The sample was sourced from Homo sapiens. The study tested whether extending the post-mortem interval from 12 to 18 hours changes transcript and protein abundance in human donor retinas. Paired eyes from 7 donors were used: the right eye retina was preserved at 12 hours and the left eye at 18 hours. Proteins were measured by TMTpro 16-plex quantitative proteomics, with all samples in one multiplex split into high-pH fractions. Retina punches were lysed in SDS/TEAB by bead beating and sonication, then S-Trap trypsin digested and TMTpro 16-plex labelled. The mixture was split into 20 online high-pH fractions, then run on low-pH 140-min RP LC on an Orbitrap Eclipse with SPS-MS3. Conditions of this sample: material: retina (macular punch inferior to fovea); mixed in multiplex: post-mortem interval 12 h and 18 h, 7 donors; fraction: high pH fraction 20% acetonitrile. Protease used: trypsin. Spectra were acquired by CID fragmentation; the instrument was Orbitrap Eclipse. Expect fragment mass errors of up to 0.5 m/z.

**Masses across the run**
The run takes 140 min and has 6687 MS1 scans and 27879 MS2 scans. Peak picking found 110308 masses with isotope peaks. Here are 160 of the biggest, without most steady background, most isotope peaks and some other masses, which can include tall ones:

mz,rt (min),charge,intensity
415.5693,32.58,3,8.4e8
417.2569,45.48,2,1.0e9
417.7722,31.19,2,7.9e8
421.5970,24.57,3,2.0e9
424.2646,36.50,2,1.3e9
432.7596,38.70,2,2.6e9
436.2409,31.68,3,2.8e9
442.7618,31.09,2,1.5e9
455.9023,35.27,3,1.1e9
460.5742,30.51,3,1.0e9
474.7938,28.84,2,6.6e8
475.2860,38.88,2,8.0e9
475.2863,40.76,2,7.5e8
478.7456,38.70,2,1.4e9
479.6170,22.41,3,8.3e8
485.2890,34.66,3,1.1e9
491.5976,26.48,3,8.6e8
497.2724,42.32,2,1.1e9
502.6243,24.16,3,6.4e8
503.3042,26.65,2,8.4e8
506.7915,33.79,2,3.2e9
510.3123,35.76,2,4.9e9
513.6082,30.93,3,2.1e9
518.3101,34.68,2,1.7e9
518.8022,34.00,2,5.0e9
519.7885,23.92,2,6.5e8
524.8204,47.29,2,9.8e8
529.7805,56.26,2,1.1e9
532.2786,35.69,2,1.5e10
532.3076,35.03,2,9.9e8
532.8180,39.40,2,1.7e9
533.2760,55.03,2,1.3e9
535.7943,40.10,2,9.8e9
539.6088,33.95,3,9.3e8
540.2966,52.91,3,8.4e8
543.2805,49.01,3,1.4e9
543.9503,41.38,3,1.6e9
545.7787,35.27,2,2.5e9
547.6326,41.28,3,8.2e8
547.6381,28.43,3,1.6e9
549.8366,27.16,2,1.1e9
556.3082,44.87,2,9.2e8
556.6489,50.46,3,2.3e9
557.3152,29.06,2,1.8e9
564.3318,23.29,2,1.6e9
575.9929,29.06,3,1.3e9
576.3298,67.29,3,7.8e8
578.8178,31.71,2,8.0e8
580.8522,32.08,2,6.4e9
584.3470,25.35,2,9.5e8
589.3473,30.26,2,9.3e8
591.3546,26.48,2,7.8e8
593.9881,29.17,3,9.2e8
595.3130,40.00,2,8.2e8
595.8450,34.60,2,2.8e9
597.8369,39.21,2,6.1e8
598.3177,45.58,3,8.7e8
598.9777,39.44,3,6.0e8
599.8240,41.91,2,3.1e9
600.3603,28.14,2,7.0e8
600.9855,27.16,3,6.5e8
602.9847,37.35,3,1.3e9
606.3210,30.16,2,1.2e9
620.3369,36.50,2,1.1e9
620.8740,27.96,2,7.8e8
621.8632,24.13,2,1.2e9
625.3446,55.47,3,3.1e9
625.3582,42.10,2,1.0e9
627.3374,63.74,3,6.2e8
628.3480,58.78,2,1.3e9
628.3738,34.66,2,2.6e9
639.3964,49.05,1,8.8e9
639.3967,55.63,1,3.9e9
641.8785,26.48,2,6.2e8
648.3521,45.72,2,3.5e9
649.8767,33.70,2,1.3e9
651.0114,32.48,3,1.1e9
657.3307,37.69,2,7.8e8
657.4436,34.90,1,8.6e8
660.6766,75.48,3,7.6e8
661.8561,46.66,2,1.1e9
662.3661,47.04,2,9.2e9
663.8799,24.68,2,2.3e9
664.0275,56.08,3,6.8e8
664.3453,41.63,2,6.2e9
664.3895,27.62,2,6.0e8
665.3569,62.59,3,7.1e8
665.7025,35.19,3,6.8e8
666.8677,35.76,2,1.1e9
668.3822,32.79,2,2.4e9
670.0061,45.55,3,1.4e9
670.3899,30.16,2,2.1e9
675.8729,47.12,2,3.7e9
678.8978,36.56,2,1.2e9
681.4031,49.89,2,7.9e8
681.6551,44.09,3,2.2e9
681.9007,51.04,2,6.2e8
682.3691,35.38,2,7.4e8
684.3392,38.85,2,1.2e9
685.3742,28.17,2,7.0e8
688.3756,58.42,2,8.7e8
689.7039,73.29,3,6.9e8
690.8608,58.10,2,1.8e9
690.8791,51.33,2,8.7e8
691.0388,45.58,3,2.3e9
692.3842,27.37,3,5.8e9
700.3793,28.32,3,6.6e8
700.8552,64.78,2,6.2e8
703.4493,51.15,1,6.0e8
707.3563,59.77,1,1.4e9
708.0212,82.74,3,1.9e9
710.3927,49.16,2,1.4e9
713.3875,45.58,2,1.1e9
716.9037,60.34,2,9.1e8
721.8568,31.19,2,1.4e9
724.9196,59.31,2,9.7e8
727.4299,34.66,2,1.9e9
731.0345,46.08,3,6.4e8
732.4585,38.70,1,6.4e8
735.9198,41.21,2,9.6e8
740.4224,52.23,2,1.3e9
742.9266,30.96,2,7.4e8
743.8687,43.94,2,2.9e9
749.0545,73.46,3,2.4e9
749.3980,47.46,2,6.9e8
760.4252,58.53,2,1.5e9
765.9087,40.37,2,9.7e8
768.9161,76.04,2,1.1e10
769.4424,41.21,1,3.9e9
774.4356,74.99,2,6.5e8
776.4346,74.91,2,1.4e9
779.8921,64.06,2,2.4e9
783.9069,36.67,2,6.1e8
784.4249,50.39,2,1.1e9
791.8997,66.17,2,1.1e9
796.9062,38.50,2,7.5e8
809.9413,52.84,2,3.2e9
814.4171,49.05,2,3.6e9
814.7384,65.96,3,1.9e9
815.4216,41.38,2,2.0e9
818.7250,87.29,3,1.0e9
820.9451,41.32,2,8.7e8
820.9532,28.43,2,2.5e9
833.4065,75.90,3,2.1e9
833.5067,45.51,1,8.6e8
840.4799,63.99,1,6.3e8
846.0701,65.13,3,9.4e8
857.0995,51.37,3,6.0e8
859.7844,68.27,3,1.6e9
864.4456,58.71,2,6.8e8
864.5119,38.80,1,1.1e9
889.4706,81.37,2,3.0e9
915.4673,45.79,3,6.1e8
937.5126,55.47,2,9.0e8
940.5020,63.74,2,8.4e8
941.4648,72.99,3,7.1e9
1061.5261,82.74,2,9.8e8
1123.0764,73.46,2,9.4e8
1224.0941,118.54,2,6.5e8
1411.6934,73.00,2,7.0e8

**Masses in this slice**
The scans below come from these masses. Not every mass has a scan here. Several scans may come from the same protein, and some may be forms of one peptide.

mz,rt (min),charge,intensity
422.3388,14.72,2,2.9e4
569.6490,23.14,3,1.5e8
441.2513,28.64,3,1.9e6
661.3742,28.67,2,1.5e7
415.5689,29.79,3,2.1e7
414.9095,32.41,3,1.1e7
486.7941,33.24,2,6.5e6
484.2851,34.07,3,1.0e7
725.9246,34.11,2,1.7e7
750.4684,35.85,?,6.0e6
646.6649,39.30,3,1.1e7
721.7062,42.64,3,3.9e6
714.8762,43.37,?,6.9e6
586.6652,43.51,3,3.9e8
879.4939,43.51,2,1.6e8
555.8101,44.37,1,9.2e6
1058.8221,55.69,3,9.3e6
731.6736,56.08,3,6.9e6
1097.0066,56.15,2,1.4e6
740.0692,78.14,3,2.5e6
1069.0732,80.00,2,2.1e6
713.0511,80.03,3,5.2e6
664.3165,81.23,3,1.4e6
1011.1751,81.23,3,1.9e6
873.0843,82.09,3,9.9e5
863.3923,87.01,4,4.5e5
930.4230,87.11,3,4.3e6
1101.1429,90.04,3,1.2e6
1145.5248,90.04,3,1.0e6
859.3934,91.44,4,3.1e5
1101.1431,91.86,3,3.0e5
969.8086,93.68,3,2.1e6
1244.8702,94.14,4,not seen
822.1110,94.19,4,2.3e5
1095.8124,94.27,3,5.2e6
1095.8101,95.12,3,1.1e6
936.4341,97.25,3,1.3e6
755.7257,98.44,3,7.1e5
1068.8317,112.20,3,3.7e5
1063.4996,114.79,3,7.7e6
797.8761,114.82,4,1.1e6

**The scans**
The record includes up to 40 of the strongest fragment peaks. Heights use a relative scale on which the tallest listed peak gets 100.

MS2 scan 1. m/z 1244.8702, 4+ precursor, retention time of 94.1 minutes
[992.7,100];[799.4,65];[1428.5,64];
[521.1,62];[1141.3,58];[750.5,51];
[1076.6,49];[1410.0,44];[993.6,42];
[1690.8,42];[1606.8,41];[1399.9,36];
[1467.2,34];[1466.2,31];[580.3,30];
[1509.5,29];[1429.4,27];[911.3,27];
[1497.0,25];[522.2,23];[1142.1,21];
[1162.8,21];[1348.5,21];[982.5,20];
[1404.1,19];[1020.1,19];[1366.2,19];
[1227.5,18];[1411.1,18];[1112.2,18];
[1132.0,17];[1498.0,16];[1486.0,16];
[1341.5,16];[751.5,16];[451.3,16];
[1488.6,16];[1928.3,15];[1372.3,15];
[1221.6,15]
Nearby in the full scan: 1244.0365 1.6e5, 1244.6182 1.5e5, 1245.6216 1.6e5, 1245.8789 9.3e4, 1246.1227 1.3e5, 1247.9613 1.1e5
Sequence: [TMTpro]-RNPSNQSSLESDSNYPSISTSEIGDTEDALQQVEEIGLEK[TMTpro] as its M+1 isotope, medium, 80%; other, very low, 20%
Assigned peaks: [(451.3, "y1"), (580.3, "y2"), (750.5, "y4"), (1497.0, "y25++"), (911.3, "b14++"), (1141.3, "b18++"), (1399.9, "b23++"), (1428.5, "b24++"), (1486.0, "b25++"), (1928.3, "b33++"), (992.7, "y6 or b15++"), (1348.5, "y22++ or y9"), (751.5, "y4 isotope")]

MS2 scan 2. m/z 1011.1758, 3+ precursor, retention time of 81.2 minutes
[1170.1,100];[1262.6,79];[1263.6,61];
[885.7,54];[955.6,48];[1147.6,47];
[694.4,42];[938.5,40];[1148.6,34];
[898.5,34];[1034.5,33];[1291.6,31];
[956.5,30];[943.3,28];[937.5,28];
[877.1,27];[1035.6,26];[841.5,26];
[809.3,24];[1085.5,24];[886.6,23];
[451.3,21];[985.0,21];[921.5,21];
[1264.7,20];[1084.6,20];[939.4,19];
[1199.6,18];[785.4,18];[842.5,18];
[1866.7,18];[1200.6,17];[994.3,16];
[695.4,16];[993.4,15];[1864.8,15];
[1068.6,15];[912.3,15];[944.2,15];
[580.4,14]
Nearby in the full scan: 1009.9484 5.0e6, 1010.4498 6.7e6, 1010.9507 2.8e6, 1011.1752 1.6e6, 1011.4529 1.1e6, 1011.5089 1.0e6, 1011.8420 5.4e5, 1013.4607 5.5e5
Sequence: [TMTpro]-TEEAEGILDPQESEMLNFNEK[TMTpro], high, 99%
Assigned peaks: [(451.3, "y1"), (580.4, "y2"), (694.4, "y3"), (841.5, "y4"), (955.6, "y5"), (1068.6, "y6"), (1199.6, "y7"), (885.7, "y12++"), (943.3, "y13++"), (1084.6, "y16++"), (921.5, "b6"), (1034.5, "b7"), (1147.6, "b8"), (1262.6, "b9"), (809.3, "b12++"), (937.5, "y5-H2O"), (938.5, "y5-NH3"), (695.4, "y3 isotope"), (842.5, "y4 isotope"), (939.4, "y5-NH3 isotope"), (956.5, "y5 isotope"), (1035.6, "b7 isotope"), (1148.6, "b8 isotope"), (1200.6, "y7 isotope"), (1263.6, "b9 isotope")]

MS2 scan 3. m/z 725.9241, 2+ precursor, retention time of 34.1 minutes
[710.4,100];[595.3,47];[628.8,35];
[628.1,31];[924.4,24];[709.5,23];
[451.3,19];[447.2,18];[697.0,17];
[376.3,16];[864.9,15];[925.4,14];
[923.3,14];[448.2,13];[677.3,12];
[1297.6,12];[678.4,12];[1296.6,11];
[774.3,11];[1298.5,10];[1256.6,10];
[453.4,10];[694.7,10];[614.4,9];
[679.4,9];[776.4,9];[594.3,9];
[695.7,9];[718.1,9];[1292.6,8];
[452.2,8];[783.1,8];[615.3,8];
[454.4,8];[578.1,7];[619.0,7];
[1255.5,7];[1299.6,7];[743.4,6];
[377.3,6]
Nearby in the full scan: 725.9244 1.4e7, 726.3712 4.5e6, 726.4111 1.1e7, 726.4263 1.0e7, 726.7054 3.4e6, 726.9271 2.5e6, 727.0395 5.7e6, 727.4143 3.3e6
Sequence: [TMTpro]-GSEPVPEK[TMTpro], fairly high, 90%
Assigned peaks: [(451.3, "y1"), (677.3, "y3"), (776.4, "y4"), (578.1, "b3"), (774.3, "b5")]

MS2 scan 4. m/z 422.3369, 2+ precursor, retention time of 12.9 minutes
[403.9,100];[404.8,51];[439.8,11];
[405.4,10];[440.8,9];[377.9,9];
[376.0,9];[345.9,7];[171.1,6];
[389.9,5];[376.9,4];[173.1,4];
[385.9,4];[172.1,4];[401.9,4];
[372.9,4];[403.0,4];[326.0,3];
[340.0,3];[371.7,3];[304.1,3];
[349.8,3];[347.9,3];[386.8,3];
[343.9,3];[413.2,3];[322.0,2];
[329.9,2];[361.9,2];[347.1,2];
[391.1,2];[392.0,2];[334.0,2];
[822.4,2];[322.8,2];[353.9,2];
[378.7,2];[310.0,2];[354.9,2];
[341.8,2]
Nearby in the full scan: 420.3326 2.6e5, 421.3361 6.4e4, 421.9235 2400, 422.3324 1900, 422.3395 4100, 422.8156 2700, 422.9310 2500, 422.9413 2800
Sequence: no peptide assigned

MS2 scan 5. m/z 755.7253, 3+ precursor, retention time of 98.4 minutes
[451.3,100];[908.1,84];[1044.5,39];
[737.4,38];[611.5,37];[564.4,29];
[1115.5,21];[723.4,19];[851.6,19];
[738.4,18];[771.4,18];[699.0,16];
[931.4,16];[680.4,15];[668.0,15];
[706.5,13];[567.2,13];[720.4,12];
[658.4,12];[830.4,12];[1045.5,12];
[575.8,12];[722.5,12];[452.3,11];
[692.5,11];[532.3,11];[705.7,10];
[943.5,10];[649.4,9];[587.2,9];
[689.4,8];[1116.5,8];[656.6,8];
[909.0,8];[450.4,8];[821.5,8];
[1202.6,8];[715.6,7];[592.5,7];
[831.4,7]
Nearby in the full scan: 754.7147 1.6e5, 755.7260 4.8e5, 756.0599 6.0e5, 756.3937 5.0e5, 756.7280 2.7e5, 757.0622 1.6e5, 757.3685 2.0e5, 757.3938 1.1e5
Sequence: NADMQEELIASLEEQLK[TMTpro], high, 99%
Assigned peaks: [(451.3, "y1"), (564.4, "y2"), (692.5, "y3"), (821.5, "y4"), (611.5, "y8++"), (668.0, "y9++"), (689.4, "b6"), (931.4, "b8"), (1044.5, "b9"), (1115.5, "b10"), (1202.6, "b11"), (658.4, "b12++"), (851.6, "b15++"), (908.1, "b16++"), (715.6, "y10-H2O++"), (649.4, "b12-H2O++"), (532.3, "y6++ or a5"), (452.3, "y1 isotope"), (1045.5, "b9 isotope"), (1116.5, "b10 isotope")]

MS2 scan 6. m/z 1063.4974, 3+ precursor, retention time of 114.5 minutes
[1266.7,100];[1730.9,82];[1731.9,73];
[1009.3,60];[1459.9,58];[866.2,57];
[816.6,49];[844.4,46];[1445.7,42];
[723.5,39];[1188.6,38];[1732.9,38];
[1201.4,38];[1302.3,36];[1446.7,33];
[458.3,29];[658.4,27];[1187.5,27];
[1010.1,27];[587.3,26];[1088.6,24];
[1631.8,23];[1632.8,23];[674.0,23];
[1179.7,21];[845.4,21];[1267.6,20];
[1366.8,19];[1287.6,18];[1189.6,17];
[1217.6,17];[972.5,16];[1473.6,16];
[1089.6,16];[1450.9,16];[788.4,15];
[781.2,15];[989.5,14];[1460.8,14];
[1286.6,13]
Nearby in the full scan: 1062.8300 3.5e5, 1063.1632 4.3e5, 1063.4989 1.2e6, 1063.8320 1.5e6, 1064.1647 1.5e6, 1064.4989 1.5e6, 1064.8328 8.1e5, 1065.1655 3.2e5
Sequence: [TMTpro]-MYENFVEEVDAVDNGISQWAEGEPR, fairly high, 90%
Assigned peaks: [(458.3, "y4"), (587.3, "y5"), (658.4, "y6"), (844.4, "y7"), (972.5, "y8"), (989.5, "b5"), (1088.6, "b6"), (1217.6, "b7"), (674.0, "b8++"), (1445.7, "b9"), (723.5, "b9++"), (781.2, "b10++"), (1631.8, "b11"), (816.6, "b11++"), (1730.9, "b12"), (866.2, "b12++"), (1009.3, "b15++"), (1286.6, "y23-H2O++"), (845.4, "y7 isotope"), (1089.6, "b6 isotope"), (1446.7, "b9 isotope"), (1632.8, "b11 isotope"), (1731.9, "b12 isotope")]

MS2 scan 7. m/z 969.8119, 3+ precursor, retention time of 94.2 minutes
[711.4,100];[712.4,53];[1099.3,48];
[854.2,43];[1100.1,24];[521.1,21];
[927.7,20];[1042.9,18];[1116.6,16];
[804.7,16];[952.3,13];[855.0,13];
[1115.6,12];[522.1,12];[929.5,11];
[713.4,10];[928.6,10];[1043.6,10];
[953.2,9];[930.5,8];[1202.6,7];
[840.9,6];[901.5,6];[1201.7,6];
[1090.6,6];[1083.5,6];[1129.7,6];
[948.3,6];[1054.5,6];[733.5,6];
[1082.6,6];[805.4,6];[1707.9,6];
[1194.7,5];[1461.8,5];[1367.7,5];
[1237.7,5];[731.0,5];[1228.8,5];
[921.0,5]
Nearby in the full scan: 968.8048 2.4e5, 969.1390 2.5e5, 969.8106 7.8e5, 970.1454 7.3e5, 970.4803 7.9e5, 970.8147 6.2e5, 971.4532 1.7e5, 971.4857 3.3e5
Sequence: [TMTpro]-EGQNPVWSEEFVFDDLPPDINR, fairly high, 90%
Assigned peaks: [(711.4, "y6"), (1054.5, "y9"), (1201.7, "y10"), (1237.7, "y21++"), (733.5, "b4"), (929.5, "b6"), (1115.6, "b7"), (1202.6, "b8"), (731.0, "b10++"), (804.7, "b11++"), (854.2, "b12++"), (927.7, "b13++"), (1042.9, "b15++"), (1099.3, "b16++"), (1228.8, "y21-H2O++"), (901.5, "a6"), (712.4, "y6 isotope"), (930.5, "b6 isotope")]

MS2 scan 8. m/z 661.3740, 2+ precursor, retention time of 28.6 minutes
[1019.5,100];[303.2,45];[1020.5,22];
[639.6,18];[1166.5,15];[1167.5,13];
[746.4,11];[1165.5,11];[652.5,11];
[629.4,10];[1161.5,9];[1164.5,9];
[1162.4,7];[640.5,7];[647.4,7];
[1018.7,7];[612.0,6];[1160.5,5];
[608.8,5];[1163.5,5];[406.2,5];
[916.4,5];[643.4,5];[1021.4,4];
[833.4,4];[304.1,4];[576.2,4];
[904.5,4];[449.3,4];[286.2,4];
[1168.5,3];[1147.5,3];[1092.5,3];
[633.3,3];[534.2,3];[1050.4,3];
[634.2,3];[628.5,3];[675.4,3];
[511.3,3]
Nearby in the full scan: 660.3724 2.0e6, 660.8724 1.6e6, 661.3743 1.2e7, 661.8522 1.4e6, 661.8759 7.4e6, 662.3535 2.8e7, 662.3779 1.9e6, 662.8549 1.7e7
Sequence: [TMTpro]-TQIVSADQR, high, 99%
Assigned peaks: [(303.2, "y2"), (576.2, "y5"), (675.4, "y6"), (916.4, "y8"), (406.2, "b1"), (534.2, "b2"), (647.4, "b3"), (746.4, "b4"), (833.4, "b5"), (904.5, "b6"), (1019.5, "b7"), (1147.5, "b8"), (286.2, "y2-NH3"), (629.4, "b3-H2O"), (652.5, "parent-H2O++"), (1020.5, "b7 isotope")]

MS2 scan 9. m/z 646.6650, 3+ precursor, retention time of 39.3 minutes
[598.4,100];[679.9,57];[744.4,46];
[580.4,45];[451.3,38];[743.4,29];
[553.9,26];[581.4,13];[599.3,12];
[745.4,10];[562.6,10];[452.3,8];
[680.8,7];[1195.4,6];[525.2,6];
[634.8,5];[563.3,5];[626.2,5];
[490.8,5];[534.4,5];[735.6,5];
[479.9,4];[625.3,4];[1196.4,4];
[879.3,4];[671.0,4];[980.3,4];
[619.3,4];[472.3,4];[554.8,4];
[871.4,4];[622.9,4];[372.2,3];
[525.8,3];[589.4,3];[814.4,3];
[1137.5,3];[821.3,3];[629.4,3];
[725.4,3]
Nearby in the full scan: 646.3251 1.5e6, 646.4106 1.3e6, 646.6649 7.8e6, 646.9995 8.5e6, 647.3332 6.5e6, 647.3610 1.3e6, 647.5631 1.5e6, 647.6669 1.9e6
Sequence: [TMTpro]-GVC[Carbamidomethyl]EETSGAYEK[TMTpro], high, 99%
Assigned peaks: [(451.3, "y1"), (580.4, "y2"), (743.4, "y3"), (372.2, "y3++"), (814.4, "y4"), (871.4, "y5"), (479.9, "y6++"), (879.3, "b5"), (980.3, "b6"), (490.8, "b6++"), (534.4, "b7++"), (562.6, "b8++"), (1195.4, "b9"), (598.4, "b9++"), (679.9, "b10++"), (744.4, "b11++"), (563.3, "y2-NH3"), (725.4, "y3-H2O"), (553.9, "b8-H2O++"), (589.4, "b9-H2O++"), (452.3, "y1 isotope"), (581.4, "y2 isotope"), (1196.4, "b9 isotope")]

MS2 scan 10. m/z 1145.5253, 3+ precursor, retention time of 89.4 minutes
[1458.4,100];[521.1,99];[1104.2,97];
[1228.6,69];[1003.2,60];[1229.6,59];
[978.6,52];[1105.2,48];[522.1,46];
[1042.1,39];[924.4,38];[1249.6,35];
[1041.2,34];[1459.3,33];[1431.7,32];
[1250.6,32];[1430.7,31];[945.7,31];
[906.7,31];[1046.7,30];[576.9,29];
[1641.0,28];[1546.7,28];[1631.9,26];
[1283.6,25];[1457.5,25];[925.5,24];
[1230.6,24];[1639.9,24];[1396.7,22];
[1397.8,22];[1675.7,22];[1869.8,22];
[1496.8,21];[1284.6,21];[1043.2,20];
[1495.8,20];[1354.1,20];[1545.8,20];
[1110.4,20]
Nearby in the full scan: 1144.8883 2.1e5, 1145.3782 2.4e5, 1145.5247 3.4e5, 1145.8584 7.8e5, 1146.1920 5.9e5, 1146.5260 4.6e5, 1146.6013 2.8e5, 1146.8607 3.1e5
Sequence: [TMTpro]-MTEEEVEMLVAGHEDSN[Deamidated]GC[Carbamidomethyl]INYEAFVR, fairly high, 85%; other, very low, 15%
Assigned peaks: [(1228.6, "y10"), (1430.7, "y12"), (1545.8, "y13"), (906.7, "y15++"), (924.4, "b5"), (576.9, "b7++"), (1283.6, "b8"), (1396.7, "b9"), (1495.8, "b10"), (945.7, "b14++"), (1003.2, "b15++"), (1046.7, "b16++"), (1104.2, "b17++"), (925.5, "b5 isotope"), (1229.6, "y10 isotope"), (1284.6, "b8 isotope"), (1397.8, "b9 isotope"), (1431.7, "y12 isotope"), (1496.8, "b10 isotope")]

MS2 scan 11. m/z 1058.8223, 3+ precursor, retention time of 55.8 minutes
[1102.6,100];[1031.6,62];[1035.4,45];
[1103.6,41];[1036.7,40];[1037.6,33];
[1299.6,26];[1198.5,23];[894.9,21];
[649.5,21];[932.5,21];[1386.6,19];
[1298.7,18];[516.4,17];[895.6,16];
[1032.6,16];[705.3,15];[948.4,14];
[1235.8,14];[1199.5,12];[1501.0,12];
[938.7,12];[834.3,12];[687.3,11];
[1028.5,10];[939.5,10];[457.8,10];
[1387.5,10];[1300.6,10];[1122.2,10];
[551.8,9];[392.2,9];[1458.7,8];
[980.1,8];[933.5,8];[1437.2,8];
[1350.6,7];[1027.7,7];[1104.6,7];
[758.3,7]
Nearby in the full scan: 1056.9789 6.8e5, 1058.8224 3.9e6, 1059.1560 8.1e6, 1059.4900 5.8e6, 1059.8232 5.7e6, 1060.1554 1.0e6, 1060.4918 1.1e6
Sequence: [TMTpro]-SPC[Carbamidomethyl]PSVVAPVC[Carbamidomethyl]GSDASTYSNEC[Carbamidomethyl]ELQR, high, 99%
Assigned peaks: [(705.3, "y5"), (834.3, "y6"), (948.4, "y7"), (1035.4, "y8"), (1198.5, "y9"), (1299.6, "y10"), (1386.6, "y11"), (1036.7, "y18++"), (1122.2, "y20++"), (392.2, "b1"), (649.5, "b3"), (932.5, "b6"), (1031.6, "b7"), (516.4, "b7++"), (1102.6, "b8"), (551.8, "b8++"), (1298.7, "b10"), (1458.7, "b11"), (758.3, "b12++"), (894.9, "b15++"), (1235.8, "b21++"), (1501.0, "b25++"), (687.3, "y5-H2O"), (1027.7, "y18-H2O++"), (938.7, "b16++ or y16++"), (980.1, "b17-H2O++ or y17-NH3++"), (933.5, "b6 isotope"), (1032.6, "b7 isotope"), (1103.6, "b8 isotope"), (1199.5, "y9 isotope"), (1300.6, "y10 isotope"), (1387.5, "y11 isotope")]

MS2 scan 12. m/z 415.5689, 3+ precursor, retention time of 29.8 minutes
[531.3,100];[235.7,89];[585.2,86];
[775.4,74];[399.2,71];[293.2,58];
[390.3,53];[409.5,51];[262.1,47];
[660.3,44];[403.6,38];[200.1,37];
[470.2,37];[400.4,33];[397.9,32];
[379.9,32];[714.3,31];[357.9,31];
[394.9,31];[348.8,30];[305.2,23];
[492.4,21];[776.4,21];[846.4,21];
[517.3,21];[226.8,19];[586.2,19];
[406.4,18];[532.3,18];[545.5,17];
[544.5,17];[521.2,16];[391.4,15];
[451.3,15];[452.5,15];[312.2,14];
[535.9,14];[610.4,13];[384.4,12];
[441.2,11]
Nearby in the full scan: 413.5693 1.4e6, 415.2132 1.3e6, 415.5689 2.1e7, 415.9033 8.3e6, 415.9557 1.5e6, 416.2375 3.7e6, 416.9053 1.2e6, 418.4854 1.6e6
Sequence: [TMTpro]-ILEDAHSR, high, 99%
Assigned peaks: [(262.1, "y2"), (399.2, "y3"), (200.1, "y3++"), (470.2, "y4"), (235.7, "y4++"), (585.2, "y5"), (293.2, "y5++"), (714.3, "y6"), (357.9, "y6++"), (531.3, "b2"), (660.3, "b3"), (775.4, "b4"), (846.4, "b5"), (492.4, "b6++"), (535.9, "b7++"), (226.8, "y4-H2O++"), (348.8, "y6-H2O++"), (390.3, "a1"), (409.5, "parent-H2O+++"), (532.3, "b2 isotope"), (586.2, "y5 isotope"), (776.4, "b4 isotope")]

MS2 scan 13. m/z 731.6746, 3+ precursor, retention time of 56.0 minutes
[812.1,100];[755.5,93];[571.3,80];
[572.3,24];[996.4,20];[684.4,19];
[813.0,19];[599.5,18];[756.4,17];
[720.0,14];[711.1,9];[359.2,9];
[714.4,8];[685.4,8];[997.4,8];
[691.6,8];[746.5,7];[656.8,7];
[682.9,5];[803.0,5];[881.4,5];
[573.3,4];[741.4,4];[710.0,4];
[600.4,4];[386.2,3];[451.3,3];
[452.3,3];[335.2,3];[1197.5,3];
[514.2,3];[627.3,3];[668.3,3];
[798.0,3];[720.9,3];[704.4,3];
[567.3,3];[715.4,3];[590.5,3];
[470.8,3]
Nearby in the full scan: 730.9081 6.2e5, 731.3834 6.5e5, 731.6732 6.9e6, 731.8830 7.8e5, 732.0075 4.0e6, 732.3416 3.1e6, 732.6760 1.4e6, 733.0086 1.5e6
Sequence: [TMTpro]-FDGPC[Carbamidomethyl]DPC[Carbamidomethyl]QGALPDPSR, high, 99%
Assigned peaks: [(359.2, "y3"), (571.3, "y5"), (684.4, "y6"), (470.8, "y9++"), (1197.5, "y11"), (599.5, "y11++"), (656.8, "y12++"), (567.3, "b2"), (881.4, "b5"), (996.4, "b6"), (627.3, "b8++"), (720.0, "b10++"), (812.1, "b12++"), (803.0, "b12-H2O++"), (755.5, "y7 or b11++"), (572.3, "y5 isotope"), (685.4, "y6 isotope"), (997.4, "b6 isotope")]

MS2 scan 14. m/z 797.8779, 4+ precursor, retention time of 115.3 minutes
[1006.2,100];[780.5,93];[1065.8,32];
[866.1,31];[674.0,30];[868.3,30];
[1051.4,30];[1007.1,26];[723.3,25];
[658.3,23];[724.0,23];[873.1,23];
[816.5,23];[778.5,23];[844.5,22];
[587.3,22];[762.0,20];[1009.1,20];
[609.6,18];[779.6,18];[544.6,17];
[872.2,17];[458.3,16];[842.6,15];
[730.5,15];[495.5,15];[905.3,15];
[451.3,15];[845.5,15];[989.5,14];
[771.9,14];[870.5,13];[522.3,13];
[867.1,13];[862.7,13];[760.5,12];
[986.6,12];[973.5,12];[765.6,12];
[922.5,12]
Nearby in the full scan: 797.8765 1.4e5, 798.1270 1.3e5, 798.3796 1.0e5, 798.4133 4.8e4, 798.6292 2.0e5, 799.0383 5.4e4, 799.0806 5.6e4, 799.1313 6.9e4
Same neutral mass as scan 6, in a different charge state. Shared peaks include that scan's b5, b8++, b12++, b15++, y4, y5, y6 and y7.
Sequence: [TMTpro]-MYENFVEEVDAVDNGISQWAEGEPR, fairly high, 90%
Assigned peaks: [(458.3, "y4"), (587.3, "y5"), (658.3, "y6"), (844.5, "y7"), (986.6, "y18++"), (842.6, "b4"), (989.5, "b5"), (674.0, "b8++"), (866.1, "b12++"), (1009.1, "b15++"), (1065.8, "b16++"), (845.5, "y7 isotope")]

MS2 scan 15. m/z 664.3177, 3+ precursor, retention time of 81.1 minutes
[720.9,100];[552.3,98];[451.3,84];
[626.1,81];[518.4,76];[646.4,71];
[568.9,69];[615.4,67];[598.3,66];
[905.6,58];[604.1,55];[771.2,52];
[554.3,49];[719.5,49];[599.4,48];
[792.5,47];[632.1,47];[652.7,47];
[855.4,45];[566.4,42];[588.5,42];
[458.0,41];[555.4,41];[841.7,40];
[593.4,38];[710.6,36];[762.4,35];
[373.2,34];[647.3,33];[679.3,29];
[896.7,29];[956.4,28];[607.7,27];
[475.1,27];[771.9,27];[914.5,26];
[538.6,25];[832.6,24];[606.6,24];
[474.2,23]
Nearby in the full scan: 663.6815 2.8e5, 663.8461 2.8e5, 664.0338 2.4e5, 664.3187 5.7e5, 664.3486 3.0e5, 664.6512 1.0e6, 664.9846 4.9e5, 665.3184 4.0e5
Sequence: [TMTpro]-TC[Carbamidomethyl]LLNETGDEPFQY, fairly high, 90%
Assigned peaks: [(554.3, "y4"), (855.4, "y7"), (956.4, "y8"), (566.4, "b2"), (679.3, "b3"), (792.5, "b4"), (568.9, "b7++"), (719.5, "b10++"), (841.7, "b12++"), (905.6, "b13++"), (832.6, "b12-H2O++"), (896.7, "b13-H2O++")]

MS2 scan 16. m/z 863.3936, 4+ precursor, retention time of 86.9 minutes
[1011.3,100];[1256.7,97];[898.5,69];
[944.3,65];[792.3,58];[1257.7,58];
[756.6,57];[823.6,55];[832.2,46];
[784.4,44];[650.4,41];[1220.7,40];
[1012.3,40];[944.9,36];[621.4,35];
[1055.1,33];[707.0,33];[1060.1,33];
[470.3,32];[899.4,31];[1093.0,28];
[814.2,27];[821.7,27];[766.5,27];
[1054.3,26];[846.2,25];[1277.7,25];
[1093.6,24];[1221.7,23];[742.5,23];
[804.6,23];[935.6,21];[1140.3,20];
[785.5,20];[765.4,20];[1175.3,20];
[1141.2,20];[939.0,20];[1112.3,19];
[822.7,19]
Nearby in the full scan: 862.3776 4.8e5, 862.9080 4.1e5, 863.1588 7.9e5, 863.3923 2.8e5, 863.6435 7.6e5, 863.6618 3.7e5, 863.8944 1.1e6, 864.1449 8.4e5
Sequence: [TMTpro]-MTEEEVEM[Oxidation]LVAGHEDSN[Deamidated]GC[Carbamidomethyl]INYEAFVR, low, 40%; [TMTpro]-M[Oxidation]TEEEVEMLVAGHEDSN[Deamidated]GC[Carbamidomethyl]INYEAFVR, very low, 25%; [TMTpro]-M[Oxidation]TEEEVEMLVAGHEDSNGC[Carbamidomethyl]IN[Deamidated]YEAFVR, very low, 5%; other, very low, 30%
These differ only in where the modification sits.
Assigned peaks (first sequence): [(621.4, "y5"), (784.4, "y6"), (898.5, "y7"), (1054.3, "b16++"), (1112.3, "b17++"), (1140.3, "b18++"), (1220.7, "b19++"), (766.5, "y6-H2O"), (785.5, "y6 isotope"), (899.4, "y7 isotope")]

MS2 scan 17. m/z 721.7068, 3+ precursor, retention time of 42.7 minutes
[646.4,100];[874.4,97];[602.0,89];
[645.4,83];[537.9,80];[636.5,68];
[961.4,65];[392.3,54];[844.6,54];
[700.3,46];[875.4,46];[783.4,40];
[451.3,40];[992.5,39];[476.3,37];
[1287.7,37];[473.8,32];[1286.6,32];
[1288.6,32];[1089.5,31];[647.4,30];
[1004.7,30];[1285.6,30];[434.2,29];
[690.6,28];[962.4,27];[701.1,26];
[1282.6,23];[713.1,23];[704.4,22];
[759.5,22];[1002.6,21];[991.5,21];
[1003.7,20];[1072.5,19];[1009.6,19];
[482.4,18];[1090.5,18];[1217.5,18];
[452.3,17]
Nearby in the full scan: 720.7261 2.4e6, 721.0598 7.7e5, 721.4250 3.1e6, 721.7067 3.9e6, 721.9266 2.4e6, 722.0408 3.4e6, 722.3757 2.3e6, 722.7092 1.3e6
Sequence: [TMTpro]-ELVHYQQSPGEDTSLR, high, 99%
Assigned peaks: [(476.3, "y4"), (874.4, "y8"), (961.4, "y9"), (1089.5, "y10"), (1217.5, "y11"), (690.6, "y12++"), (759.5, "y13++"), (434.2, "b1"), (646.4, "b3"), (783.4, "b4"), (392.3, "b4++"), (473.8, "b5++"), (537.9, "b6++"), (602.0, "b7++"), (645.4, "b8++"), (844.6, "b12++"), (1072.5, "y10-NH3"), (636.5, "b8-H2O++"), (647.4, "b3 isotope"), (875.4, "y8 isotope"), (962.4, "y9 isotope"), (1090.5, "y10 isotope")]

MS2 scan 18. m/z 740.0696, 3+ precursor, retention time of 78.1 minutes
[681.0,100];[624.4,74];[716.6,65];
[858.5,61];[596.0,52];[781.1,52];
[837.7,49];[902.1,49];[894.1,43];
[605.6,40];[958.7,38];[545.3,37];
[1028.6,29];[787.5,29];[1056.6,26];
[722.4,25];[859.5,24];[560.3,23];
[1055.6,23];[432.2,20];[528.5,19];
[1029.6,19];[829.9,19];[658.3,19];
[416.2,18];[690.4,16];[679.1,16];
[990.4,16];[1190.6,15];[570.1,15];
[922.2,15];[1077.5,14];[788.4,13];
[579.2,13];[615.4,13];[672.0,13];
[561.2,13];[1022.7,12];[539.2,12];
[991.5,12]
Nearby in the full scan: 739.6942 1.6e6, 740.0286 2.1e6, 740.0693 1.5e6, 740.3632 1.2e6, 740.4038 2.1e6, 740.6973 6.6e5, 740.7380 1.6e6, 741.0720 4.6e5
Sequence: [TMTpro]-LTEEDGQLGIAELELQR, fairly high, 90%
Assigned peaks: [(416.2, "y3"), (545.3, "y4"), (658.3, "y5"), (787.5, "y6"), (858.5, "y7"), (1028.6, "y9"), (1077.5, "b7"), (1190.6, "b8"), (596.0, "b8++"), (624.4, "b9++"), (681.0, "b10++"), (716.6, "b11++"), (781.1, "b12++"), (837.7, "b13++"), (902.1, "b14++"), (958.7, "b15++"), (1022.7, "b16++"), (615.4, "b9-H2O++"), (672.0, "b10-H2O++"), (788.4, "y6 isotope"), (859.5, "y7 isotope"), (1029.6, "y9 isotope")]

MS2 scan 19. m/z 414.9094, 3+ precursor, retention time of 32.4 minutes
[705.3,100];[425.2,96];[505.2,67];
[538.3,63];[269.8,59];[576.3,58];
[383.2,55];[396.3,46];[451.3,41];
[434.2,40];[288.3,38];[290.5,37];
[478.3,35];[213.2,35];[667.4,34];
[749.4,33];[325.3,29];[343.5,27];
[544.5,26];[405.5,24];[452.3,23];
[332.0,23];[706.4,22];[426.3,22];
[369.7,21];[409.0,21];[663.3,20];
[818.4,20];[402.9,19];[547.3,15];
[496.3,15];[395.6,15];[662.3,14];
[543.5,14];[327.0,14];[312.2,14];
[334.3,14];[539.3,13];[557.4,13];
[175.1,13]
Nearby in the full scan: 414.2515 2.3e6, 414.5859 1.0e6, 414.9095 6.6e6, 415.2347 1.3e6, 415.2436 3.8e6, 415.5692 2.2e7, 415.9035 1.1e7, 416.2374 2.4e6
Sequence: [TMTpro]-EAAEIHLR, high, 99%
Assigned peaks: [(175.1, "y1"), (288.3, "y2"), (425.2, "y3"), (213.2, "y3++"), (538.3, "y4"), (269.8, "y4++"), (667.4, "y5"), (334.3, "y5++"), (369.7, "y6++"), (405.5, "y7++"), (434.2, "b1"), (505.2, "b2"), (576.3, "b3"), (705.3, "b4"), (818.4, "b5"), (478.3, "b6++"), (325.3, "y5-H2O++"), (409.0, "parent-H2O+++"), (426.3, "y3 isotope"), (539.3, "y4 isotope"), (706.4, "b4 isotope")]

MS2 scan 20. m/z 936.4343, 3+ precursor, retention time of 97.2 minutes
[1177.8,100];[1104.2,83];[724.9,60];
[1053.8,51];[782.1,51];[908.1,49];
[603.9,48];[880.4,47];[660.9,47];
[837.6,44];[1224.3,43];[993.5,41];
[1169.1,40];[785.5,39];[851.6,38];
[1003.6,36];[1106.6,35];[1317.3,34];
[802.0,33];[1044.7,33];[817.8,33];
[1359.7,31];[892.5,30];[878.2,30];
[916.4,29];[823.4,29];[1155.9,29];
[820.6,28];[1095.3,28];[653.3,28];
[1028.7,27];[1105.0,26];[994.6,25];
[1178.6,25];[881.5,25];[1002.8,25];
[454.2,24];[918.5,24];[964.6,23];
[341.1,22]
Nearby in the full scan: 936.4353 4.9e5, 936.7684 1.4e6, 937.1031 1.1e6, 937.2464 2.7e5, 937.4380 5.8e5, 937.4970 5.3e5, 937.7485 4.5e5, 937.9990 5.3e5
Sequence: [TMTpro]-EC[Carbamidomethyl]REYC[Carbamidomethyl]GVPGDGDEELLRFSN as its M+1 isotope, very low, 25%; [TMTpro]-C[Carbamidomethyl]DC[Carbamidomethyl]PPGLAVGMDGRVC[Carbamidomethyl]VDTHMR, very low, 20%; other, low, 55%
Different peptides fit this precursor.
Assigned peaks (first sequence): [(878.2, "y7"), (724.9, "y13++"), (964.6, "y17++"), (892.5, "b20+++")]

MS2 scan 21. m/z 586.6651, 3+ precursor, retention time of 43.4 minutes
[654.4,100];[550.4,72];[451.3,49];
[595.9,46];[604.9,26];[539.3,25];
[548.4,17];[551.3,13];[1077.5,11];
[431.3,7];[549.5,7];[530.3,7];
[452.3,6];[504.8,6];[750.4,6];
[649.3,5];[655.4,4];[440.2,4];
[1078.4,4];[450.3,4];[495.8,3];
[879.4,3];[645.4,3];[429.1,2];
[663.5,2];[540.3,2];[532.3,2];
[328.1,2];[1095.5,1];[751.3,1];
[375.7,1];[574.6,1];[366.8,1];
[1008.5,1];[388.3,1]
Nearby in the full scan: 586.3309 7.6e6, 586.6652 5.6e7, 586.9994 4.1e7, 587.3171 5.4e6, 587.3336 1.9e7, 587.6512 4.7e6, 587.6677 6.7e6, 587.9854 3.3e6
Sequence: [TMTpro]-NTETEESLVK[TMTpro], high, 99%
Assigned peaks: [(451.3, "y1"), (550.4, "y2"), (663.5, "y3"), (649.3, "b3"), (879.4, "b5"), (1008.5, "b6"), (1095.5, "b7"), (548.4, "b7++"), (604.9, "b8++"), (654.4, "b9++"), (1077.5, "b7-H2O"), (539.3, "b7-H2O++"), (595.9, "b8-H2O++"), (452.3, "y1 isotope"), (551.3, "y2 isotope")]

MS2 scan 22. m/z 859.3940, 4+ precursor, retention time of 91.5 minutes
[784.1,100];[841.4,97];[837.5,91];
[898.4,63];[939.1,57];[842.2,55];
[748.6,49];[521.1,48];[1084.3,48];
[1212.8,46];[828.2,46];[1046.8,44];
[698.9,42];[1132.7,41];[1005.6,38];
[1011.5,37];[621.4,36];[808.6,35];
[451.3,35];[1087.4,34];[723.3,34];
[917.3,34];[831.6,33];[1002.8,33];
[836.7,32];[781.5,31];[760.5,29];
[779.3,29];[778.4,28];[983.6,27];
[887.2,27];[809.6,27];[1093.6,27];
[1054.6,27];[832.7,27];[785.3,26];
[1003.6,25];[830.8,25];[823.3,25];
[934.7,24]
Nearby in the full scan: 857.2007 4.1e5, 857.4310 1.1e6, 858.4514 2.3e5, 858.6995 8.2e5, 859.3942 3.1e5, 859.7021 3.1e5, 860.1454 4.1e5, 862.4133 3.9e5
Sequence: [TMTpro]-MTEEEVEMLVAGHEDSN[Deamidated]GC[Carbamidomethyl]INYEAFVR, low, 60%; other, low, 40%
Assigned peaks: [(621.4, "y5"), (898.4, "y7"), (1011.5, "y8"), (934.7, "y16++"), (1002.8, "b15++"), (1046.8, "b16++"), (1132.7, "b18++"), (1212.8, "b19++"), (784.1, "y6 or b11++")]

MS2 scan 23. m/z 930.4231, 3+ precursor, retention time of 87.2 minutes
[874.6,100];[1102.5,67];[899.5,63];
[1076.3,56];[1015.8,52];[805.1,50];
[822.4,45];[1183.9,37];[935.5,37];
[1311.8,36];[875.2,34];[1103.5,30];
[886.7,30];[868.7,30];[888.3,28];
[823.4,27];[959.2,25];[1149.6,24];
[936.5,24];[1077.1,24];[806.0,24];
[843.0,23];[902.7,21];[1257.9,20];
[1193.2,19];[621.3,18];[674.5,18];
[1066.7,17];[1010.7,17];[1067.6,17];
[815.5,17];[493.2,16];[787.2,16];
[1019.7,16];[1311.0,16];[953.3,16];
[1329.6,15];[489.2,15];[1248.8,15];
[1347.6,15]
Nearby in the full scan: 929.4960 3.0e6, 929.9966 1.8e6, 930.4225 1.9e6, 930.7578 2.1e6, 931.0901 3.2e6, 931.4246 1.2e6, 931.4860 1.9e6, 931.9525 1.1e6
Sequence: [TMTpro]-C[Carbamidomethyl]VEELPEWNFDGSSTLQSEGSN, fairly high, 90%
Assigned peaks: [(493.2, "y5"), (621.3, "y6"), (1066.7, "y11"), (822.4, "b4"), (935.5, "b5"), (1347.6, "b8"), (674.5, "b8++"), (805.1, "b10++"), (1019.7, "b15-H2O++"), (1076.3, "b16-H2O++"), (1183.9, "b18-H2O++"), (823.4, "b4 isotope"), (936.5, "b5 isotope")]

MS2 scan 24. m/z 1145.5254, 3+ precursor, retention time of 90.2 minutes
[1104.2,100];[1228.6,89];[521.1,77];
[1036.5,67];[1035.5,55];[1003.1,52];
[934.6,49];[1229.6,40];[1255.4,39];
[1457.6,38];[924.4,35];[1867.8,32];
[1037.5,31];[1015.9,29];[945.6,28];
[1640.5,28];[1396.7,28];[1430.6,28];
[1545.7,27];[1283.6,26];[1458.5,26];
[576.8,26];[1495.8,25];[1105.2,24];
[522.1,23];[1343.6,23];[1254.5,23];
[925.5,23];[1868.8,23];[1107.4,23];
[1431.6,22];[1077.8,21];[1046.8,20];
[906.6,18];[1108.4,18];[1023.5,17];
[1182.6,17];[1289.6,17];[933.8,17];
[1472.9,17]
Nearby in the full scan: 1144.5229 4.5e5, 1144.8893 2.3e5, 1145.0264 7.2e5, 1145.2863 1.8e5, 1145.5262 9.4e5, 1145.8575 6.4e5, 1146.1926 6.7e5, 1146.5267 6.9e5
Same precursor as scan 10. The peaks in common include that scan's b14++, b15++, b16++, b17++, y10, y12, y13 and y15++.
Sequence: [TMTpro]-MTEEEVEMLVAGHEDSN[Deamidated]GC[Carbamidomethyl]INYEAFVR, fairly high, 85%; other, very low, 15%
Assigned peaks: [(1228.6, "y10"), (1343.6, "y11"), (1430.6, "y12"), (1545.7, "y13"), (906.6, "y15++"), (934.6, "y16++"), (924.4, "b5"), (1023.5, "b6"), (576.8, "b7++"), (1283.6, "b8"), (1396.7, "b9"), (1495.8, "b10"), (945.6, "b14++"), (1003.1, "b15++"), (1046.8, "b16++"), (1104.2, "b17++"), (925.5, "b5 isotope"), (1229.6, "y10 isotope"), (1431.6, "y12 isotope")]

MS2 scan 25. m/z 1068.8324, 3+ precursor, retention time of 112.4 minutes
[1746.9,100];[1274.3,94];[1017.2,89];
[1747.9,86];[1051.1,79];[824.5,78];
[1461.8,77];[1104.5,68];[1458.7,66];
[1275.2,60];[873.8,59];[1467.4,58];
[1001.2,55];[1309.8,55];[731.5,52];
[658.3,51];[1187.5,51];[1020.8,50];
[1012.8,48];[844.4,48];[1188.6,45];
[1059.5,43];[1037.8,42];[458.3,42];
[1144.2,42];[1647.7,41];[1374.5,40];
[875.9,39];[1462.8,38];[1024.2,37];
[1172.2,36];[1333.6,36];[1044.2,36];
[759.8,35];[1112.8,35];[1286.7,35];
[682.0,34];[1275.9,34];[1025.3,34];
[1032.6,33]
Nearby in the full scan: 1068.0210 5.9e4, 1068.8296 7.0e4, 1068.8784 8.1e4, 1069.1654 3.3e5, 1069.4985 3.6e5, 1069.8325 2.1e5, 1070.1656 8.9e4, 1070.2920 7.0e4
Relative to scan 14, the neutral mass is about 15.99 Da heavier. Recurring here: that scan's y4, y6 and y7. Moved by the same mass, divided by the ion's charge: that scan's b12++ to 873.8, b15++ to 1017.2.
Sequence: [TMTpro]-M[Oxidation]YENFVEEVDAVDNGISQWAEGEPR, fairly high, 90%
Assigned peaks: [(458.3, "y4"), (658.3, "y6"), (844.4, "y7"), (1059.5, "y9"), (1458.7, "y13"), (1051.1, "y19++"), (1104.5, "b6"), (1461.8, "b9"), (1647.7, "b11"), (1746.9, "b12"), (873.8, "b12++"), (1017.2, "b15++"), (1274.3, "b19++"), (1309.8, "b20++"), (1374.5, "b21++"), (1467.4, "b23++"), (1172.2, "b18-H2O++"), (1462.8, "b9 isotope"), (1747.9, "b12 isotope")]

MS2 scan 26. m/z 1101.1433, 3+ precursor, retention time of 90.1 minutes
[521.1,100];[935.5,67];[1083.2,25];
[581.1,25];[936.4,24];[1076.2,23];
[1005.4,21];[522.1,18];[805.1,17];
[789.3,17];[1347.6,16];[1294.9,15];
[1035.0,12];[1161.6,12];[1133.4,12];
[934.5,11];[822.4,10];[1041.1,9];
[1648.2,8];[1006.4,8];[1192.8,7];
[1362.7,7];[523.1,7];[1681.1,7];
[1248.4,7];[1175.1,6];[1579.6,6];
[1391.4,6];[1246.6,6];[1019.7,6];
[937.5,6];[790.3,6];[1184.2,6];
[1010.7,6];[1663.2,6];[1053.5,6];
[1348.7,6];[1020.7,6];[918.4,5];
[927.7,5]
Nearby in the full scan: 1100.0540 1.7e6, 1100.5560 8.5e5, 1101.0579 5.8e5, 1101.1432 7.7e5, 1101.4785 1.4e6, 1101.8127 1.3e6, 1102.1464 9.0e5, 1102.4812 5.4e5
Compared with scan 23, this peptide measures about 512.16 Da heavier. Shared peaks include scan 23's b4, b5 and b10++. Moved by the same mass: that scan's y5 to 1005.4 (y9 here), y6 to 1133.4 (y10 here).
Sequence: [TMTpro]-C[Carbamidomethyl]VEELPEWNFDGSSTLQSEGSNSDM[Oxidation]Y, fairly high, 90%
Assigned peaks: [(789.3, "y7"), (918.4, "y8"), (1005.4, "y9"), (1133.4, "y10"), (1246.6, "y11"), (822.4, "b4"), (935.5, "b5"), (1161.6, "b7"), (805.1, "b10++"), (934.5, "b13++"), (1192.8, "b18++"), (1175.1, "y21-H2O++"), (1076.2, "b16-H2O++"), (1347.6, "b8 or y12"), (790.3, "y7 isotope"), (936.4, "b5 isotope"), (1006.4, "y9 isotope")]

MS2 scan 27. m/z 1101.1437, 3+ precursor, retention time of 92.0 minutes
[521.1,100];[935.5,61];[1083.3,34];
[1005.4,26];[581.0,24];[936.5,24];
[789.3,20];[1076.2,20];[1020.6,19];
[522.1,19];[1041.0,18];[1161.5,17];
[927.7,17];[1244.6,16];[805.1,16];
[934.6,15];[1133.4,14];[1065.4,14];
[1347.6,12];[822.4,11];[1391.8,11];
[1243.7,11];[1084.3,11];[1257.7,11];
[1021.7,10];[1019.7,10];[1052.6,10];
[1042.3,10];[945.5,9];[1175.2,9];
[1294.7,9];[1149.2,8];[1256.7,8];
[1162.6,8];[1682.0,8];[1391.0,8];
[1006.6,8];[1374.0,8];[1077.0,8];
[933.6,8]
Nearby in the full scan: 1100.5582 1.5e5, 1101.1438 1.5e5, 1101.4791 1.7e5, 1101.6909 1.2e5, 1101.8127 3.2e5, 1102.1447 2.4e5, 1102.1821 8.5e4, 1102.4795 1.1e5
Same precursor as scan 26, but 2 min later. The peaks in common include scan 26's b4, b5, b7, b10++, b13++, y7, y9 and y10.
Sequence: [TMTpro]-C[Carbamidomethyl]VEELPEWNFDGSSTLQSEGSNSDM[Oxidation]Y, fairly high, 90%
Assigned peaks: [(789.3, "y7"), (1005.4, "y9"), (1133.4, "y10"), (822.4, "b4"), (935.5, "b5"), (1161.5, "b7"), (1347.6, "b8"), (805.1, "b10++"), (934.6, "b13++"), (1149.2, "b17++"), (1019.7, "b15-H2O++"), (1076.2, "b16-H2O++"), (936.5, "b5 isotope"), (1006.6, "y9 isotope"), (1162.6, "b7 isotope")]

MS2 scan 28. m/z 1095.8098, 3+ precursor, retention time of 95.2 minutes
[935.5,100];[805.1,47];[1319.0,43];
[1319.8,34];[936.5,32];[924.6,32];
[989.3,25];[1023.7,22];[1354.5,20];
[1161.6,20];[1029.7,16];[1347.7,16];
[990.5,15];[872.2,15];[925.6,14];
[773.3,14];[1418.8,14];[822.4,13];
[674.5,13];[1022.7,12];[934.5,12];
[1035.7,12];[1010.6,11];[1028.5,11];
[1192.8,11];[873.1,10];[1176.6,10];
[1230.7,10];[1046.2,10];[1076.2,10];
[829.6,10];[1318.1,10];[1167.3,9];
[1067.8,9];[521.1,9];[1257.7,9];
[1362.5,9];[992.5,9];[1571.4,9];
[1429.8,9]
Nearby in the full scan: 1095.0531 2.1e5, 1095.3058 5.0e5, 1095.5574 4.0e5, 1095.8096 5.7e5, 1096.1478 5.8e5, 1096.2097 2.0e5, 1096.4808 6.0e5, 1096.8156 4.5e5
Against scan 26, this peptide measures about 16.00 Da lighter. Shared peaks include that scan's b4, b5, b7, b10++, b13++ and b18++. Shifted by that mass: scan 26's y7 to 773.3, y9 to 989.3.
Sequence: [TMTpro]-C[Carbamidomethyl]VEELPEWNFDGSSTLQSEGSNSDMY, fairly high, 90%
Assigned peaks: [(773.3, "y7"), (989.3, "y9"), (822.4, "b4"), (935.5, "b5"), (1161.6, "b7"), (1347.7, "b8"), (674.5, "b8++"), (805.1, "b10++"), (934.5, "b13++"), (1028.5, "b15++"), (1192.8, "b18++"), (1429.8, "b23++"), (1076.2, "b16-H2O++"), (936.5, "b5 isotope"), (990.5, "y9 isotope")]

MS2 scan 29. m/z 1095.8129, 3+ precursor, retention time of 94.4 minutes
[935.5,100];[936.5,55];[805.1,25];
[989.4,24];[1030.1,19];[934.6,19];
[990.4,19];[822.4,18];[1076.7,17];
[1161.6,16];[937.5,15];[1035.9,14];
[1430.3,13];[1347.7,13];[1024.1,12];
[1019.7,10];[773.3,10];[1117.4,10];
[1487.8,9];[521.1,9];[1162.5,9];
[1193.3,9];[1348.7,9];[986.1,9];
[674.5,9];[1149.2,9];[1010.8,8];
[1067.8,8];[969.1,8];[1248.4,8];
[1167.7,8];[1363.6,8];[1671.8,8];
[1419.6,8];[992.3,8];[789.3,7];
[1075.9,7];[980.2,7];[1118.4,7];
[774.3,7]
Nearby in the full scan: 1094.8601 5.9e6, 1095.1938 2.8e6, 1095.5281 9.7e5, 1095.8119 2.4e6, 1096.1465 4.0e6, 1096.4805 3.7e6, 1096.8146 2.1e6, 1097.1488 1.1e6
Same precursor as scan 28. Shared peaks include that scan's b5, b7, b8, b8++, b10++, b13++, y7 and y9.
Sequence: [TMTpro]-C[Carbamidomethyl]VEELPEWNFDGSSTLQSEGSNSDMY, fairly high, 90%
Assigned peaks: [(773.3, "y7"), (989.4, "y9"), (1117.4, "y10"), (822.4, "b4"), (935.5, "b5"), (1161.6, "b7"), (1347.7, "b8"), (674.5, "b8++"), (805.1, "b10++"), (934.6, "b13++"), (1149.2, "b17++"), (969.1, "b14-H2O++"), (1019.7, "b15-H2O++"), (1075.9, "b16-H2O++"), (1248.4, "b19-H2O++"), (936.5, "b5 isotope"), (990.4, "y9 isotope"), (1118.4, "y10 isotope"), (1162.5, "b7 isotope"), (1348.7, "b8 isotope")]

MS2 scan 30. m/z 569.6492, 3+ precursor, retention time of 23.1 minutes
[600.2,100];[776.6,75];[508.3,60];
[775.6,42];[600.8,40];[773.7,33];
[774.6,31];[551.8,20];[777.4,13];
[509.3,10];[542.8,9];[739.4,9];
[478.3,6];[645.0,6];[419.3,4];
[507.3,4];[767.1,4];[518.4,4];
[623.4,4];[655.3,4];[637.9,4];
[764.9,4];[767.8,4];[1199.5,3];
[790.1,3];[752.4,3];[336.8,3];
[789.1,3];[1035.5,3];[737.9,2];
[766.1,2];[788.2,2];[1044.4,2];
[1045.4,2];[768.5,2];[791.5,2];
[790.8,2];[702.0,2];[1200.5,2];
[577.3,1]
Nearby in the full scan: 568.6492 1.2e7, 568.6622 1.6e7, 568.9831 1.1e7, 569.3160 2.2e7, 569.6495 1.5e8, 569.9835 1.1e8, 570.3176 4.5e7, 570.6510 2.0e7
Sequence: [TMTpro]-NPRPGEEN[Deamidated]GK[TMTpro], high, 99%
Assigned peaks: [(508.3, "y2"), (623.4, "y3"), (1035.5, "y7"), (518.4, "y7++"), (645.0, "y9++"), (419.3, "b1"), (336.8, "b3++"), (478.3, "b6++"), (542.8, "b7++"), (1199.5, "b8"), (600.2, "b8++"), (655.3, "b3-NH3"), (509.3, "y2 isotope"), (1200.5, "b8 isotope")]

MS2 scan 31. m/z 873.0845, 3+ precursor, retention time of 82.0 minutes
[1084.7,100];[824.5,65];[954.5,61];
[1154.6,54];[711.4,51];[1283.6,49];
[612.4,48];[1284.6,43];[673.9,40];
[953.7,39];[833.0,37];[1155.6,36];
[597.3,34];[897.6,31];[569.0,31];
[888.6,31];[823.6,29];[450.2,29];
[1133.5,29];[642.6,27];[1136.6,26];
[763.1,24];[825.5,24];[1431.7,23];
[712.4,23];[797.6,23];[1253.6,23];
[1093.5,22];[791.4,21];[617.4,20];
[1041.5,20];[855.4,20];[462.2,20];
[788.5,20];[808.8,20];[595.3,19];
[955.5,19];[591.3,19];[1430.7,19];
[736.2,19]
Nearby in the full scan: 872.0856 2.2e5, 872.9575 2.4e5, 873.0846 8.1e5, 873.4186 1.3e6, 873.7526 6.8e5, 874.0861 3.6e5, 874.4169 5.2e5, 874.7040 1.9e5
Sequence: [TMTpro]-ISDQDN[Deamidated]DGTLNDAELNFFQR, medium, 75%; [TMTpro]-ISDQ[Deamidated]DNDGTLNDAELNFFQR, very low, 10%; other, very low, 15%
These differ only in where the modification sits.
Assigned peaks (first sequence): [(450.2, "y3"), (597.3, "y4"), (711.4, "y5"), (824.5, "y6"), (1253.6, "y10"), (763.1, "y13++"), (1093.5, "b7"), (797.6, "b12++"), (833.0, "b13++"), (897.6, "b14++"), (1084.7, "b17++"), (1133.5, "b8-NH3"), (673.9, "b10-H2O++"), (788.5, "b12-H2O++"), (888.6, "b14-H2O++"), (953.7, "y7 or b15++"), (712.4, "y5 isotope"), (825.5, "y6 isotope")]

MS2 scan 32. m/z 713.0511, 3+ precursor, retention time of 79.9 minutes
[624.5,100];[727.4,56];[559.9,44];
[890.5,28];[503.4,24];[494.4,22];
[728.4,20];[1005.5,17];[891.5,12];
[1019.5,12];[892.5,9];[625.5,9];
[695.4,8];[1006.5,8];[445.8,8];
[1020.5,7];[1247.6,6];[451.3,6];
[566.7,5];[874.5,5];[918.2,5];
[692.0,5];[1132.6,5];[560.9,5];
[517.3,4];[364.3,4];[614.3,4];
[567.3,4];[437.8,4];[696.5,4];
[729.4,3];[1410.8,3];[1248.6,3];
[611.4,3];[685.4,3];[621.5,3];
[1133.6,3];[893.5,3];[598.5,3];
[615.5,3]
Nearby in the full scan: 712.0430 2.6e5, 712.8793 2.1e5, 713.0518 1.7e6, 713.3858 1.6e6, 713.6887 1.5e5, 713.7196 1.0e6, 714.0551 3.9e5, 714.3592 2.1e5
Sequence: [TMTpro]-LEDETILEYPIDVQR, fairly high, 90%
Assigned peaks: [(517.3, "y4"), (727.4, "y6"), (364.3, "y6++"), (890.5, "y7"), (445.8, "y7++"), (1019.5, "y8"), (1132.6, "y9"), (1005.5, "b6"), (503.4, "b6++"), (559.9, "b7++"), (1247.6, "b8"), (624.5, "b8++"), (1410.8, "b9"), (918.2, "b13++"), (614.3, "y10-H2O++"), (874.5, "b5-H2O"), (728.4, "y6 isotope"), (891.5, "y7 isotope"), (1006.5, "b6 isotope"), (1020.5, "y8 isotope"), (1133.6, "y9 isotope"), (1248.6, "b8 isotope")]

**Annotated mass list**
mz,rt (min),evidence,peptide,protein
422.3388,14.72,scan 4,unlabelled,-
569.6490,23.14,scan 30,[TMTpro]-NPRPGEEN[Deamidated]GK[TMTpro],GUK1
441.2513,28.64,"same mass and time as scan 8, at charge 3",[TMTpro]-TQIVSADQR,MYO5B
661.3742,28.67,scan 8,[TMTpro]-TQIVSADQR,MYO5B
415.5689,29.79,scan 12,[TMTpro]-ILEDAHSR,MYO5B
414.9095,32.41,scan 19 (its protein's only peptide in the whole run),[TMTpro]-EAAEIHLR,WDR17 (rests on one peptide)
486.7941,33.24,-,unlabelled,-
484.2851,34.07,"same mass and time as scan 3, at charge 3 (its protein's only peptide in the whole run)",[TMTpro]-GSEPVPEK[TMTpro],SMAP2 (rests on one peptide)
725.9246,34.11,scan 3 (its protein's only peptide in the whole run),[TMTpro]-GSEPVPEK[TMTpro],SMAP2 (rests on one peptide)
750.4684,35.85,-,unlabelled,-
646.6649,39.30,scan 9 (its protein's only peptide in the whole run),[TMTpro]-GVC[Carbamidomethyl]EETSGAYEK[TMTpro],AMBP (rests on one peptide)
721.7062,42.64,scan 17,[TMTpro]-ELVHYQQSPGEDTSLR,MYO5B
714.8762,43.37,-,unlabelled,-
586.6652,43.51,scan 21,[TMTpro]-NTETEESLVK[TMTpro],GUK1
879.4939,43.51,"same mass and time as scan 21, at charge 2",[TMTpro]-NTETEESLVK[TMTpro],GUK1
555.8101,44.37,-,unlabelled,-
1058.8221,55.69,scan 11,[TMTpro]-SPC[Carbamidomethyl]PSVVAPVC[Carbamidomethyl]GSDASTYSNEC[Carbamidomethyl]ELQR,AGRN
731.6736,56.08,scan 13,[TMTpro]-FDGPC[Carbamidomethyl]DPC[Carbamidomethyl]QGALPDPSR,AGRN
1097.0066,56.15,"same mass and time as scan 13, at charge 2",[TMTpro]-FDGPC[Carbamidomethyl]DPC[Carbamidomethyl]QGALPDPSR,AGRN
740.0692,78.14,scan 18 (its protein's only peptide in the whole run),[TMTpro]-LTEEDGQLGIAELELQR,BLTP2 (rests on one peptide)
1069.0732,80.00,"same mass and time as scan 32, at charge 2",[TMTpro]-LEDETILEYPIDVQR,MYO5B
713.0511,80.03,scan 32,[TMTpro]-LEDETILEYPIDVQR,MYO5B
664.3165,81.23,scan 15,[TMTpro]-TC[Carbamidomethyl]LLNETGDEPFQY,GLUL
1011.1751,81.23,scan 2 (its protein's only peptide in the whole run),[TMTpro]-TEEAEGILDPQESEMLNFNEK[TMTpro],BSPRY (rests on one peptide)
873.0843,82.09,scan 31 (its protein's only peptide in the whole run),[TMTpro]-ISDQDN[Deamidated]DGTLNDAELNFFQR (site uncertain),RHOT1 (rests on one peptide)
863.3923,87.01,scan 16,[TMTpro]-MTEEEVEM[Oxidation]LVAGHEDSN[Deamidated]GC[Carbamidomethyl]INYEAFVR (only a guess),"MYL6, if the peptide is right"
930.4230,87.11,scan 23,[TMTpro]-C[Carbamidomethyl]VEELPEWNFDGSSTLQSEGSN,GLUL
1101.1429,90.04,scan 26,[TMTpro]-C[Carbamidomethyl]VEELPEWNFDGSSTLQSEGSNSDM[Oxidation]Y,GLUL
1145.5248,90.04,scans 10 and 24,[TMTpro]-MTEEEVEMLVAGHEDSN[Deamidated]GC[Carbamidomethyl]INYEAFVR,MYL6
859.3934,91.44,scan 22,[TMTpro]-MTEEEVEMLVAGHEDSN[Deamidated]GC[Carbamidomethyl]INYEAFVR (uncertain),"MYL6, if the peptide is right"
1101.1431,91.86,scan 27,[TMTpro]-C[Carbamidomethyl]VEELPEWNFDGSSTLQSEGSNSDM[Oxidation]Y,GLUL
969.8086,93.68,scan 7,[TMTpro]-EGQNPVWSEEFVFDDLPPDINR,RASA1
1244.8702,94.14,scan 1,[TMTpro]-RNPSNQSSLESDSNYPSISTSEIGDTEDALQQVEEIGLEK[TMTpro] as its M+1 isotope (uncertain),"MYO5B, if the peptide is right"
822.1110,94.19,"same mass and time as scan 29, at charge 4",[TMTpro]-C[Carbamidomethyl]VEELPEWNFDGSSTLQSEGSNSDMY,GLUL
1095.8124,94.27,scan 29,[TMTpro]-C[Carbamidomethyl]VEELPEWNFDGSSTLQSEGSNSDMY,GLUL
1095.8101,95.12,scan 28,[TMTpro]-C[Carbamidomethyl]VEELPEWNFDGSSTLQSEGSNSDMY,GLUL
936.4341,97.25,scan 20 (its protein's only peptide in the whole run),[TMTpro]-EC[Carbamidomethyl]REYC[Carbamidomethyl]GVPGDGDEELLRFSN as its M+1 isotope (only a guess),"AMBP, if the peptide is right (rests on one peptide)"
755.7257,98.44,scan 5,NADMQEELIASLEEQLK[TMTpro],POGZ
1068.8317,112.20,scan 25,[TMTpro]-M[Oxidation]YENFVEEVDAVDNGISQWAEGEPR,MYG1
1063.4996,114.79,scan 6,[TMTpro]-MYENFVEEVDAVDNGISQWAEGEPR,MYG1
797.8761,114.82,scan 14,[TMTpro]-MYENFVEEVDAVDNGISQWAEGEPR,MYG1

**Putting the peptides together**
- Scans 8, 12, 17 and 32: 4 peptides of Unconventional myosin-Vb (MYO5B, Q9ULV0). These scans cover residues 42-56, 965-980, 1001-1008 and 1266-1274 of its 1848 residues. Scan 1 may belong here too.
- Scans 11 and 13: 2 peptides of Agrin (AGRN, O00468). These scans cover residues 200-225 and 313-329 of its 2068 residues.
- Scans 15, 23, 26, 27, 28 and 29: 3 peptides of Glutamine synthetase (GLUL, P15104). These scans cover residues 53-78 and 358-371 of its 373 residues.
- Scans 21 and 30: 2 peptides of Guanylate kinase (GUK1, Q16774). These scans cover residues 42-51 and 138-147 of its 197 residues.